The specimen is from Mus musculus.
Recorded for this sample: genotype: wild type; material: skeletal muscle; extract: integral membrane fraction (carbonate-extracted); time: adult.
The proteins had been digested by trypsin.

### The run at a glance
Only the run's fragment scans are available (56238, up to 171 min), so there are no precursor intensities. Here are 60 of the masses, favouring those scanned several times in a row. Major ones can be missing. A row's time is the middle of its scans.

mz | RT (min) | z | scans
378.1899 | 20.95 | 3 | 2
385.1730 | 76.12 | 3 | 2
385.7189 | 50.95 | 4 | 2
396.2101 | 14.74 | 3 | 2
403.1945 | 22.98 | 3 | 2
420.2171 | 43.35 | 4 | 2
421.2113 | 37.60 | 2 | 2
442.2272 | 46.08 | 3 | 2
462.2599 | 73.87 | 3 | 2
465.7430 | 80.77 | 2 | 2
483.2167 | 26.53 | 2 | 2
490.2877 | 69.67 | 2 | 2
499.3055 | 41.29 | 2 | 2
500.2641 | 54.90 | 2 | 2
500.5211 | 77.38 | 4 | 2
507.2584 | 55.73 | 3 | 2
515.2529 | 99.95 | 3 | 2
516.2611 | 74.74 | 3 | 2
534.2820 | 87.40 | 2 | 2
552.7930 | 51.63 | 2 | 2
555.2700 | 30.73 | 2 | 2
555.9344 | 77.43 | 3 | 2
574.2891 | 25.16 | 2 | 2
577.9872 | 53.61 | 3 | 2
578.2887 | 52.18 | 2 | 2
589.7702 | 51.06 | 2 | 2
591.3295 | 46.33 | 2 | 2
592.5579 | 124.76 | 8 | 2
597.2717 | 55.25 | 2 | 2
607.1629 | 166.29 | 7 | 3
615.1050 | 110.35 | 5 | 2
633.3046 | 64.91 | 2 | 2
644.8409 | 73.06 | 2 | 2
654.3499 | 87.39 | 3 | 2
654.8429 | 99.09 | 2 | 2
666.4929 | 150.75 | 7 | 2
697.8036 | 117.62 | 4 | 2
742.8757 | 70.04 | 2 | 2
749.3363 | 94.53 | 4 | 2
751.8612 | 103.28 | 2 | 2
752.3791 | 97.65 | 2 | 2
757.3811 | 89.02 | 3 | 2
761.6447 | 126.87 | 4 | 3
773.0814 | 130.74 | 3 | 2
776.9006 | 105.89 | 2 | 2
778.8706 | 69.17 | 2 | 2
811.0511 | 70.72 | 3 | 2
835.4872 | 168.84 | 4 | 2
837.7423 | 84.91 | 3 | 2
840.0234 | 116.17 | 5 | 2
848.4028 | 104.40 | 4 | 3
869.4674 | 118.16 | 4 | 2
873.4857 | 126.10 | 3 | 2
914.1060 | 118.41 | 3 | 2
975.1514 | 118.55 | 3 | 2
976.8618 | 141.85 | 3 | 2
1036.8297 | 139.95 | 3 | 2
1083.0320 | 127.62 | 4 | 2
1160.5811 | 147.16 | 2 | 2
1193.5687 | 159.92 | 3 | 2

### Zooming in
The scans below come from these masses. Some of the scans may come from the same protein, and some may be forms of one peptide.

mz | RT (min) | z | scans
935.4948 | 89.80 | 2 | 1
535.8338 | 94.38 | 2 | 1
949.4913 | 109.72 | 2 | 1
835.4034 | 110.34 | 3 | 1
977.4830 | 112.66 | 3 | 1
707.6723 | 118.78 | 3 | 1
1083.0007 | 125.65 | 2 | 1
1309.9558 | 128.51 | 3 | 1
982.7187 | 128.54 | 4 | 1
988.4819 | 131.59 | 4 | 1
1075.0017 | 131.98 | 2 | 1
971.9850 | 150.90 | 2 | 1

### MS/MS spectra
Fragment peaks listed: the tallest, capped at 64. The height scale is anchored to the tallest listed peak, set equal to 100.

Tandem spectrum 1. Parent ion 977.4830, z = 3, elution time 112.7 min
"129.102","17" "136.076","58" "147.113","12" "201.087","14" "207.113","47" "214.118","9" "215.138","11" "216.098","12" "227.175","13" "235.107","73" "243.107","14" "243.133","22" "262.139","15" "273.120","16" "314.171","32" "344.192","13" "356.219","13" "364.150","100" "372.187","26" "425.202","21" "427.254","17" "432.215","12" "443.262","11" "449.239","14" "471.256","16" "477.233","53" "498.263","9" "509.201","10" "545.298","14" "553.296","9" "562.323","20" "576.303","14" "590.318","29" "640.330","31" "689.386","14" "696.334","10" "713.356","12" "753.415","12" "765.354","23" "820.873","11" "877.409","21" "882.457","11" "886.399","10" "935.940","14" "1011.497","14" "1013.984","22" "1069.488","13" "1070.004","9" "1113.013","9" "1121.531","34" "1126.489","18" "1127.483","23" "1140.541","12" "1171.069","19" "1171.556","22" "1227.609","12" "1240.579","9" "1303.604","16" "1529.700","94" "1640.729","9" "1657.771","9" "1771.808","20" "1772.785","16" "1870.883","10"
Candidate: YAELLVSQGVVNQPEYEEEISKYDK
Chance of being right: 0.99
Source protein: 2-oxoglutarate dehydrogenase complex component E1 (Ogdh, Q60597)
Peak assignments:
129.102,y1-H2O
136.076,imm Y
147.113,y1
201.087,AE internal
207.113,a2
214.118,VN internal
215.138,EL-CO internal
216.098,SQ internal
227.175,LL internal
235.107,b2
243.107,NQ internal
243.133,EL internal
262.139,y2
273.120,SQG internal
314.171,AEL internal
356.219,ELL internal
364.150,b3
372.187,VSQG internal
425.202,y3
427.254,AELL internal
449.239,a4
477.233,b4
553.296,y4
562.323,a5
590.318,b5
640.330,y5
689.386,b6
753.415,y6
765.354,y12^2+
820.873,y13-NH3^2+
882.457,y7
886.399,y14^2+
935.940,y15^2+
1011.497,y8
1013.984,y17^2+
1113.013,y19-NH3^2+
1121.531,y19^2+
1140.541,y9
1171.069,y20^2+
1227.609,y21^2+
1303.604,y10
1529.700,y12
1640.729,y13-NH3
1657.771,y13
1771.808,y14
1870.883,y15

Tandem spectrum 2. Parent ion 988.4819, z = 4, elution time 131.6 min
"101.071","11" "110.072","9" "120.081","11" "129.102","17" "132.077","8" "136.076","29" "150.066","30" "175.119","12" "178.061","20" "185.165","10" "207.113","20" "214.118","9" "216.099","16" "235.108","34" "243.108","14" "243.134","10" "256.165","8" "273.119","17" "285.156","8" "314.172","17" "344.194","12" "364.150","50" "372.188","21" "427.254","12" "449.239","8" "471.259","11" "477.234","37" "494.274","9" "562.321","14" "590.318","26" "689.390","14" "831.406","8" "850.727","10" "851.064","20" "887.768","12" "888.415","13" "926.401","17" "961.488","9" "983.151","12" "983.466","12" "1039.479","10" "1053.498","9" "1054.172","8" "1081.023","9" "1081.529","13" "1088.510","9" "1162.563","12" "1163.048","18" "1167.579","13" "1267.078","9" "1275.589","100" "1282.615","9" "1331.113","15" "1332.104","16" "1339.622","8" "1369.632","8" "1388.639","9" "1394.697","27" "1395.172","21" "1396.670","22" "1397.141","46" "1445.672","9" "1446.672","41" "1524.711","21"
Against scan 1, this peptide measures about 1020.47 Da heavier. Recurring here: that scan's b2, b3, b4, b5 and b6. Moved by the same mass, divided by the ion's charge: scan 1's y1 to 1167.579 (y9 here), y2 to 1282.615 (y10 here), y3 to 1445.672 (y11 here), y12^2+ to 1275.589 (y20^2+ here).
Candidate: YAELLVSQGVVNQPEYEEEISKYDKIC(pam)EEAFTR
Chance of being right: 0.70
Source protein: 2-oxoglutarate dehydrogenase complex component E1 (Ogdh, Q60597), if the peptide is right
Peak assignments:
101.071,imm Q
120.081,imm F
136.076,imm Y
175.119,y1
207.113,a2
214.118,VN internal
216.099,SQ internal
235.108,b2
243.108,NQ internal
243.134,EL internal
256.165,GVV internal
273.119,SQG internal
285.156,QGV internal
314.172,AEL internal
364.150,b3
372.188,VSQG internal
427.254,AELL internal
449.239,a4
477.234,b4
494.274,y4
562.321,a5
590.318,b5
689.390,b6
850.727,y20^3+
851.064,y20^3+ isotope
926.401,y7
961.488,b9
1039.479,y8
1081.023,y17^2+
1081.529,y17^2+ isotope
1167.579,y9
1267.078,y20-NH3^2+
1275.589,y20^2+
1282.615,y10
1331.113,y21-NH3^2+
1339.622,y21^2+
1445.672,y11

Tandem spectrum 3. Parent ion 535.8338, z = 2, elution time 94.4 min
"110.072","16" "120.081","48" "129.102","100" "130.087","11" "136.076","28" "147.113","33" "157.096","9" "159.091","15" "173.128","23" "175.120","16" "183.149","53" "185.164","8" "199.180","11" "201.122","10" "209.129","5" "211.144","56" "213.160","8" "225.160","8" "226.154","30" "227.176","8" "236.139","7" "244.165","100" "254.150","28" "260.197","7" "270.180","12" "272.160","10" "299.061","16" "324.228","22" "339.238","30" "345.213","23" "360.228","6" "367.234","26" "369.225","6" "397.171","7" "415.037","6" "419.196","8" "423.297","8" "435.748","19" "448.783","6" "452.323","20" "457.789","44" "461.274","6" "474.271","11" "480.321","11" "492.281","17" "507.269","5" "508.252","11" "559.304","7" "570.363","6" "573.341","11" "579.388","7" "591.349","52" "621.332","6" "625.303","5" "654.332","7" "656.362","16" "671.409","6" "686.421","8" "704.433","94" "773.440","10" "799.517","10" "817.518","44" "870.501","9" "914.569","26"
Candidate: K(fo)PLIVFTPK
Chance of being right: 0.75
Could also be: (fo)-KPLIVFTPK, 0.15
Source protein: 2-oxoglutarate dehydrogenase complex component E1 (Ogdh, Q60597)
Peak assignments (best match):
120.081,imm F
129.102,a1
130.087,y1-NH3
147.113,y1
183.149,PL-CO internal
185.164,IV-CO internal
199.180,LI-CO internal
211.144,PL internal
213.160,IV internal
226.154,a2
227.176,LI internal
236.139,b2-H2O
244.165,y2
254.150,b2
324.228,PLI internal
339.238,a3
345.213,y3
360.228,IVF internal
367.234,b3
423.297,PLIV internal
448.783,y8-H2O^2+
452.323,a4
457.789,y8^2+
461.274,IVFT internal
474.271,y4-H2O
480.321,b4
492.281,y4
570.363,PLIVF internal
573.341,y5-H2O
579.388,b5
591.349,y5
671.409,PLIVFT internal
686.421,y6-H2O
704.433,y6
817.518,y7
914.569,y8

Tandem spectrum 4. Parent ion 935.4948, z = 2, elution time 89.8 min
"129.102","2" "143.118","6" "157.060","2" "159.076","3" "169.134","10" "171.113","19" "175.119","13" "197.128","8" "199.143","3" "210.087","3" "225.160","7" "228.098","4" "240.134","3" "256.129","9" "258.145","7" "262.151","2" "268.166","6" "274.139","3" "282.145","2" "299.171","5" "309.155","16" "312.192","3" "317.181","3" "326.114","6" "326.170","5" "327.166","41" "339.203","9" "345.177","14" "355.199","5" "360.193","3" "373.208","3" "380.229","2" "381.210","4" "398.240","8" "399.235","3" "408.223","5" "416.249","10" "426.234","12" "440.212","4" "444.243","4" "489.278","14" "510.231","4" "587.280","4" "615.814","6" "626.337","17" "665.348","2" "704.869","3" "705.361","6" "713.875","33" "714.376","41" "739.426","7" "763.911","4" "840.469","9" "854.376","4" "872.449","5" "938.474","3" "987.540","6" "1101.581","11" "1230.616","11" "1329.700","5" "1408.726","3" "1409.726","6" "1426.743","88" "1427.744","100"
Candidate: VASSVPVENFTIHGGLSR
Chance of being right: 0.99
Source protein: 2-oxoglutarate dehydrogenase complex component E1 (Ogdh, Q60597)
Peak assignments:
143.118,a2
159.076,AS internal
169.134,VP-CO internal
171.113,b2
175.119,y1
197.128,VP internal
240.134,b3-H2O
256.129,SSV-H2O internal
258.145,b3
262.151,y2
274.139,SSV internal
317.181,a4
326.170,PVE internal
327.166,b4-H2O
345.177,b4
416.249,a5
426.234,b5-H2O
440.212,PVEN internal
444.243,b5
489.278,y5
587.280,PVENF internal
615.814,y11^2+
626.337,y6
665.348,y12^2+
704.869,y13-H2O^2+
705.361,y13-NH3^2+
713.875,y13^2+
714.376,y13^2+ isotope
739.426,y7
840.469,y8
987.540,y9
1101.581,y10
1230.616,y11
1329.700,y12
1408.726,y13-H2O
1409.726,y13-NH3
1426.743,y13
1427.744,y13 isotope

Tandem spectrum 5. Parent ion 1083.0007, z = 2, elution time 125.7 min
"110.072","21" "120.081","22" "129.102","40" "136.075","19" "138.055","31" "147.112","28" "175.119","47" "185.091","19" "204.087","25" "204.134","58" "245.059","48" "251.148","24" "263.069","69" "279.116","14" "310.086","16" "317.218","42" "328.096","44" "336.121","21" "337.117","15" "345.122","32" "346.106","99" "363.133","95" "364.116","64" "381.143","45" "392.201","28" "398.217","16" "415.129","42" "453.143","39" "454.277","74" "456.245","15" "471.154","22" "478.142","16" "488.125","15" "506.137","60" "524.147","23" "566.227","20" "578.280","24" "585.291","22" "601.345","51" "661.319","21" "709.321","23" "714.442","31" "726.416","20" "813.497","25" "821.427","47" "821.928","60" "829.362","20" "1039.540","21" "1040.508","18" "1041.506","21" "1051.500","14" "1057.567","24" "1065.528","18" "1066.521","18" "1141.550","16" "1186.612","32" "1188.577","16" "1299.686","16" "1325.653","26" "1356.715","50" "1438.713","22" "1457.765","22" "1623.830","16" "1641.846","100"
Candidate: (fo)-SM(ox)TC(cam)PSTGLEEDVLFHIGK
Chance of being right: 0.90
Source protein: 2-oxoglutarate dehydrogenase complex component E1 (Ogdh, Q60597)
Peak assignments:
110.072,imm H
120.081,imm F
129.102,y1-H2O
147.112,y1
185.091,PS internal
204.134,y2
245.059,b2-H2O
251.148,HI internal
263.069,b2
317.218,y3
336.121,a3
345.122,C(cam)PS internal
346.106,b3-H2O
364.116,b3
398.217,LFH internal
454.277,y4
456.245,PSTGL internal
506.137,b4-H2O
524.147,b4
585.291,y10-NH3^2+
601.345,y5
813.497,y7
821.427,y15^2+
821.928,y15^2+ isotope
1057.567,y9
1186.612,y10
1299.686,y11
1356.715,y12
1457.765,y13
1623.830,y15-H2O
1641.846,y15

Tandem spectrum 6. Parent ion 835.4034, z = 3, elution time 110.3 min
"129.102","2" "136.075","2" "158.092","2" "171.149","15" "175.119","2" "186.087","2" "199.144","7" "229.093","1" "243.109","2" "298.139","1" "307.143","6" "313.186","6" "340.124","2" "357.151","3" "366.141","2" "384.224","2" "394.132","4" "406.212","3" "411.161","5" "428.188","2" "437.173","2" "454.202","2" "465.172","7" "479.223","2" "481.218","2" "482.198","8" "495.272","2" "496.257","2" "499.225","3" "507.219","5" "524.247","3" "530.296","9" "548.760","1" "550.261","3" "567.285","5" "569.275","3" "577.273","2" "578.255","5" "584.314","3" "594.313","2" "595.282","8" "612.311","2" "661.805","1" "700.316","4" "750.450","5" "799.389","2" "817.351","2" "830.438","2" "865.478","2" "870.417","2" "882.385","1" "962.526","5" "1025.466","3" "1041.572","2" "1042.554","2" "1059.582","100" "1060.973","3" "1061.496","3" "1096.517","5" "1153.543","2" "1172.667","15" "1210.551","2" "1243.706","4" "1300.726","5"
Candidate: VVNAPIFHVNSDDPEAVMYVC(cam)K
Chance of being right: 0.99
Source protein: 2-oxoglutarate dehydrogenase complex component E1 (Ogdh, Q60597)
Peak assignments:
129.102,y1-H2O
136.075,imm Y
171.149,a2
199.144,b2
307.143,y2
313.186,b3
384.224,b4
406.212,y3
548.760,y9^2+
569.275,y4
700.316,y5
799.389,y6
870.417,y7
882.385,y15^2+
1096.517,y9
1153.543,y20^2+

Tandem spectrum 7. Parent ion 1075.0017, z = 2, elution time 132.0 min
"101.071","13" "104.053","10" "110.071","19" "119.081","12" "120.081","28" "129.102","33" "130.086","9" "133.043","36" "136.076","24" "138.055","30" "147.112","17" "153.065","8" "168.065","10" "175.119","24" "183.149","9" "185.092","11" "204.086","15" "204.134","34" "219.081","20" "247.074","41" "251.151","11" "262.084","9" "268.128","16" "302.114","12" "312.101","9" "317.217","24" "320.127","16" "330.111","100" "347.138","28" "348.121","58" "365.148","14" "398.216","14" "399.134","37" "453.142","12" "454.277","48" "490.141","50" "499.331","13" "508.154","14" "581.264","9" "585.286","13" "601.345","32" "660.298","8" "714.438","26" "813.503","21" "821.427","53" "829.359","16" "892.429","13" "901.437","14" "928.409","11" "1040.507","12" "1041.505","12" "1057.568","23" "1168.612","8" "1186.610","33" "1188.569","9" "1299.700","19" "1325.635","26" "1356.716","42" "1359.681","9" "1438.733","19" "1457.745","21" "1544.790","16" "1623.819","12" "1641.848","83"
Against scan 5, this peptide measures about 16.00 Da lighter. Shared peaks include that scan's y5, y7, y9, y10, y11, y12, y15 and y15^2+. Shifted by that mass: that scan's b2 to 247.074, b3 to 348.121, b4 to 508.154.
Candidate: (fo)-SMTC(cam)PSTGLEEDVLFHIGK
Chance of being right: 0.80
Could also be: S(fo)MTC(cam)PSTGLEEDVLFHIGK, 0.10
Source protein: 2-oxoglutarate dehydrogenase complex component E1 (Ogdh, Q60597)
Peak assignments (best match):
104.053,imm M
110.071,imm H
120.081,imm F
129.102,y1-H2O
130.086,y1-NH3
133.043,imm C(cam)
147.112,y1
185.092,PS internal
204.134,y2
219.081,a2
247.074,b2
251.151,HI internal
262.084,TC(cam) internal
317.217,y3
320.127,a3
330.111,b3-H2O
348.121,b3
398.216,LFH internal
454.277,y4
490.141,b4-H2O
508.154,b4
585.286,PSTGLE internal
601.345,y5
714.438,y6
813.503,y7
821.427,y15^2+
892.429,y16-H2O^2+
901.437,y16^2+
1057.568,y9
1168.612,y10-H2O
1186.610,y10
1299.700,y11
1356.716,y12
1544.790,y14
1623.819,y15-H2O
1641.848,y15

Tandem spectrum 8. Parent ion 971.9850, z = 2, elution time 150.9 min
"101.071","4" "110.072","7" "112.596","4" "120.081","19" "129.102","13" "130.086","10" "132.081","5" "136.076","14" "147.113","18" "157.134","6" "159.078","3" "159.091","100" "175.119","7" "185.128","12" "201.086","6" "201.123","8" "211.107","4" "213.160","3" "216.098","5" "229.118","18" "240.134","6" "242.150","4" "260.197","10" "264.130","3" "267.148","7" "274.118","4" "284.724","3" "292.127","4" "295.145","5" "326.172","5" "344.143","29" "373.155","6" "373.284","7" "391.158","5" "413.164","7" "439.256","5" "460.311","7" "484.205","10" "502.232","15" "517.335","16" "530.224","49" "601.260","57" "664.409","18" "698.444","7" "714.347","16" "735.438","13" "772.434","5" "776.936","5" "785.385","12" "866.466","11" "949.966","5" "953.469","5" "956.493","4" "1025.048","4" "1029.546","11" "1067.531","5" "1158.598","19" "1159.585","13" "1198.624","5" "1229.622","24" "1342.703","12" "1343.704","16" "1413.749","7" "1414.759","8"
Candidate: (fo)-TVDWALAEYMAFGSLLK
Chance of being right: 0.90
Source protein: 2-oxoglutarate dehydrogenase complex component E1 (Ogdh, Q60597)
Peak assignments:
120.081,imm F
129.102,y1-H2O
130.086,y1-NH3
136.076,imm Y
147.113,y1
157.134,AL-CO internal
159.091,imm W
185.128,AL internal
201.086,AE internal
201.123,a2
211.107,b2-H2O
229.118,b2
260.197,y2
274.118,FGS-H2O internal
292.127,FGS internal
344.143,b3
373.284,y3
460.311,y4
502.232,a4
517.335,y5
530.224,b4
601.260,b5
664.409,y6
714.347,b6
735.438,y7
785.385,b7
866.466,y8
1029.546,y9
1158.598,y10
1229.622,y11
1342.703,y12
1343.704,y12 isotope
1413.749,y13
1414.759,y13 isotope

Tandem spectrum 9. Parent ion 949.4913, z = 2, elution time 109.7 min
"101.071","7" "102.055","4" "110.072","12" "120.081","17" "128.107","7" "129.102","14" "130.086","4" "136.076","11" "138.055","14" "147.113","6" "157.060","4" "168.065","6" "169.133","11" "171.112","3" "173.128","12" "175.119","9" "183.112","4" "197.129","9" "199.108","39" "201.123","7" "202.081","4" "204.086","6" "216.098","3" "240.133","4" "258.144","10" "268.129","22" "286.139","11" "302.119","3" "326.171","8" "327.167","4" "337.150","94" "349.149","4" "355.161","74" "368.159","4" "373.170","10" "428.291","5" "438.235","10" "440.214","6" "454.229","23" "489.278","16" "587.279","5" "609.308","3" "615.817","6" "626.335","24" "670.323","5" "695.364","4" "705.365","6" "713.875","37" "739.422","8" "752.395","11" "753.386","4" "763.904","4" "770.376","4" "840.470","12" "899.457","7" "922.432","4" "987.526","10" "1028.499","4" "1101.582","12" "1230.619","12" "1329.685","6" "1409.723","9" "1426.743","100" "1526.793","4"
Relative to scan 4, this peptide measures about 27.99 Da heavier. Shared peaks include that scan's y8, y9, y10, y11, y11^2+, y12, y13 and y13^2+. Shifted by that mass: scan 4's b2 to 199.108, b3 to 286.139, b4 to 373.170.
Candidate: (fo)-VASSVPVENFTIHGGLSR
Chance of being right: 0.85
Source protein: 2-oxoglutarate dehydrogenase complex component E1 (Ogdh, Q60597)
Peak assignments:
102.055,imm E
110.072,imm H
120.081,imm F
169.133,VP-CO internal
171.112,a2
173.128,LS-CO internal
175.119,y1
183.112,LS-H2O internal
197.129,VP internal
199.108,b2
201.123,LS internal
258.144,a3
268.129,b3-H2O
286.139,b3
326.171,PVE internal
355.161,b4-H2O
373.170,b4
440.214,PVEN internal
454.229,b5-H2O
489.278,y5
587.279,PVENF internal
609.308,y6-NH3
615.817,y11^2+
626.335,y6
705.365,b13^2+
713.875,y13^2+
739.422,y7
840.470,y8
987.526,y9
1101.582,y10
1230.619,y11
1329.685,y12
1409.723,b13
1426.743,y13

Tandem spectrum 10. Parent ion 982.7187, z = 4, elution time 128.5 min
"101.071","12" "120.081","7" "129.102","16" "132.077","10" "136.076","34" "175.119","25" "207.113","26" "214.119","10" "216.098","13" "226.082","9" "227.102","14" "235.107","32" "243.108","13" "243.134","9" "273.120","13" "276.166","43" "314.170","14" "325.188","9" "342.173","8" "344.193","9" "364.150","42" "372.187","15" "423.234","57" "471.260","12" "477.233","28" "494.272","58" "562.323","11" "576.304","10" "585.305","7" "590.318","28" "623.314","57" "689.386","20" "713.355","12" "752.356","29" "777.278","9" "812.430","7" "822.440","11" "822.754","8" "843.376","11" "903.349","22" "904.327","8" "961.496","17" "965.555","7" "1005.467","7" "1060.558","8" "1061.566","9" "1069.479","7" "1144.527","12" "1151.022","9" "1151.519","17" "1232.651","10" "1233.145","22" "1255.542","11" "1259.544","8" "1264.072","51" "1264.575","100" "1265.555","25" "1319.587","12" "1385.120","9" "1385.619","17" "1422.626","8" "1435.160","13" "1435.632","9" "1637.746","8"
Relative to scan 1, the neutral mass is about 997.42 Da heavier. Recurring here: that scan's b2, b3, b4, b5 and b6. Shifted by that mass, divided by the ion's charge: that scan's y1 to 1144.527 (y9 here), y2 to 1259.544 (y10 here), y3 to 1422.626 (y11 here), y5 to 1637.746 (y13 here), y12^2+ to 1264.072 (y20^2+ here).
Candidate: YAELLVSQGVVNQPEYEEEISKYDKIC(triox)EEAFTR
Chance of being right: 0.90
Source protein: 2-oxoglutarate dehydrogenase complex component E1 (Ogdh, Q60597)
Peak assignments:
101.071,imm Q
120.081,imm F
136.076,imm Y
175.119,y1
207.113,a2
214.119,VN internal
216.098,SQ internal
227.102,PE internal
235.107,b2
243.108,NQ internal
243.134,EL internal
273.120,SQG internal
276.166,y2
314.170,AEL internal
364.150,b3
372.187,VSQG internal
423.234,y3
477.233,b4
494.272,y4
562.323,a5
590.318,b5
623.314,y5
689.386,b6
752.356,y6
903.349,y7
961.496,b9
1060.558,b10
1061.566,b10 isotope
1069.479,y17^2+
1144.527,y9
1151.022,y18^2+
1151.519,y18^2+ isotope
1255.542,y20-NH3^2+
1259.544,y10
1264.072,y20^2+
1264.575,y20^2+ isotope
1319.587,y21-NH3^2+
1385.120,y22^2+
1385.619,y22^2+ isotope
1422.626,y11
1637.746,y13

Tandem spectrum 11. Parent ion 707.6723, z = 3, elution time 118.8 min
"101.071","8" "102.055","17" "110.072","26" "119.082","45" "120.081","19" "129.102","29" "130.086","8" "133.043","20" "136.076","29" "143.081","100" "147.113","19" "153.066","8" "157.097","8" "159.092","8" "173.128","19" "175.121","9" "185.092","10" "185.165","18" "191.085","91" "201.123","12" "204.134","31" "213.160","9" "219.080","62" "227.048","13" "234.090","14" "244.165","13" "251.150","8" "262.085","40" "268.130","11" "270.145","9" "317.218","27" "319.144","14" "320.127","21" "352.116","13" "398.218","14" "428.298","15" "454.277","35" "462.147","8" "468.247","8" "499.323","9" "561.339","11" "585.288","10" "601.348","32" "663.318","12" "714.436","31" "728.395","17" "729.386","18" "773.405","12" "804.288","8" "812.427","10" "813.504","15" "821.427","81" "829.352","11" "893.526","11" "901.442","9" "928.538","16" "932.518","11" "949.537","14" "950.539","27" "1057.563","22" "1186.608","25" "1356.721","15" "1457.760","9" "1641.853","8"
Relative to scan 5, the neutral mass is about 43.99 Da lighter. Recurring here: that scan's y5, y7, y9, y10, y12, y13, y15 and y15^2+. Shifted by that mass: scan 5's b2 to 219.080, b3 to 320.127.
Candidate: SMTC(cam)PSTGLEEDVLFHIGK
Chance of being right: 0.99
Source protein: 2-oxoglutarate dehydrogenase complex component E1 (Ogdh, Q60597)
Peak assignments:
102.055,imm E
110.072,imm H
120.081,imm F
129.102,y1-H2O
130.086,y1-NH3
133.043,imm C(cam)
147.113,y1
157.097,PS-CO internal
185.092,PS internal
185.165,VL-CO internal
191.085,a2
204.134,y2
213.160,VL internal
219.080,b2
234.090,TC(cam)-CO internal
251.150,HI internal
262.085,TC(cam) internal
317.218,y3
320.127,b3
398.218,LFH internal
454.277,y4
462.147,b4-H2O
585.288,y10-NH3^2+
601.348,y5
714.436,y6
729.386,y13^2+
812.427,y15-H2O^2+
813.504,y7
821.427,y15^2+
901.442,y16^2+
1057.563,y9
1186.608,y10
1356.721,y12
1457.760,y13
1641.853,y15

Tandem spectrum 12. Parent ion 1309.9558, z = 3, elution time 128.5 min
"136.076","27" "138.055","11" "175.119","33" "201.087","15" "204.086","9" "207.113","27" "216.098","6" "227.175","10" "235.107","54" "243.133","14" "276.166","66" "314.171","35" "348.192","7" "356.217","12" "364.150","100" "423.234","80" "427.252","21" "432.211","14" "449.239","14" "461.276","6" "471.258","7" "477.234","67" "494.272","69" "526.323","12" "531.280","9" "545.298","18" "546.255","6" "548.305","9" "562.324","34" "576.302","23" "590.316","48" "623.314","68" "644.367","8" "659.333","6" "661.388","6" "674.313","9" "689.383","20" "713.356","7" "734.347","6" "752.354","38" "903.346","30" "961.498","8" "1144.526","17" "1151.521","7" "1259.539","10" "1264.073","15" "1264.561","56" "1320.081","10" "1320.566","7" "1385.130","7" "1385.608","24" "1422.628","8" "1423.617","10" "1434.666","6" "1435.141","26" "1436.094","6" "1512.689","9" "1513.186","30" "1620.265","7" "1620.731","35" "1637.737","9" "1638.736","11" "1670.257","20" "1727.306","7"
Same neutral mass as scan 10, in a different charge state and at about the same time. The peaks in common include scan 10's y6, y7, y9, y10, y11, y13, y20^2+ and y22^2+.
Candidate: YAELLVSQGVVNQPEYEEEISKYDKIC(triox)EEAFTR
Chance of being right: 0.90
Source protein: 2-oxoglutarate dehydrogenase complex component E1 (Ogdh, Q60597)
Peak assignments:
136.076,imm Y
175.119,y1
201.087,AE internal
207.113,a2
216.098,SQ internal
227.175,LL internal
235.107,b2
243.133,EL internal
276.166,y2
314.171,AEL internal
356.217,ELL internal
364.150,b3
423.234,y3
427.252,AELL internal
449.239,a4
477.234,b4
494.272,y4
562.324,a5
590.316,b5
623.314,y5
661.388,a6
689.383,b6
734.347,y6-H2O
752.354,y6
903.346,y7
961.498,b9
1144.526,y9
1259.539,y10
1264.073,y20^2+
1385.130,y22^2+
1422.628,y11
1434.666,y23^2+
1512.689,y25^2+
1513.186,y25^2+ isotope
1620.731,y13-NH3
1637.737,y13
1638.736,y13 isotope

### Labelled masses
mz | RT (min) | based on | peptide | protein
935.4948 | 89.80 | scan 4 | VASSVPVENFTIHGGLSR | Ogdh
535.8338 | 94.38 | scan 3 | K(fo)PLIVFTPK (site uncertain) | Ogdh
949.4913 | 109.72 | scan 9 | (fo)-VASSVPVENFTIHGGLSR | Ogdh
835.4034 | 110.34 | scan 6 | VVNAPIFHVNSDDPEAVMYVC(cam)K | Ogdh
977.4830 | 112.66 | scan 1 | YAELLVSQGVVNQPEYEEEISKYDK | Ogdh
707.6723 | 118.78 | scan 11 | SMTC(cam)PSTGLEEDVLFHIGK | Ogdh
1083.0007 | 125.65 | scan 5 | (fo)-SM(ox)TC(cam)PSTGLEEDVLFHIGK | Ogdh
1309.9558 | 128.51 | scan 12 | YAELLVSQGVVNQPEYEEEISKYDKIC(triox)EEAFTR | Ogdh
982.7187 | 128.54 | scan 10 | YAELLVSQGVVNQPEYEEEISKYDKIC(triox)EEAFTR | Ogdh
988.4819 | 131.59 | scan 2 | YAELLVSQGVVNQPEYEEEISKYDKIC(pam)EEAFTR (uncertain) | Ogdh, if the peptide is right
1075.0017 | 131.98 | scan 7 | (fo)-SMTC(cam)PSTGLEEDVLFHIGK (site uncertain) | Ogdh
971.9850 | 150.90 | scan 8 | (fo)-TVDWALAEYMAFGSLLK | Ogdh

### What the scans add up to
- Scans 1, 3, 4, 5, 6, 7, 8, 9, 10, 11 and 12: 7 peptides of 2-oxoglutarate dehydrogenase complex component E1 (Ogdh, Q60597). These scans cover residues 467-488, 540-572, 601-637, 650-666 and 852-860 of its 1023 residues. Scan 2 may belong here too.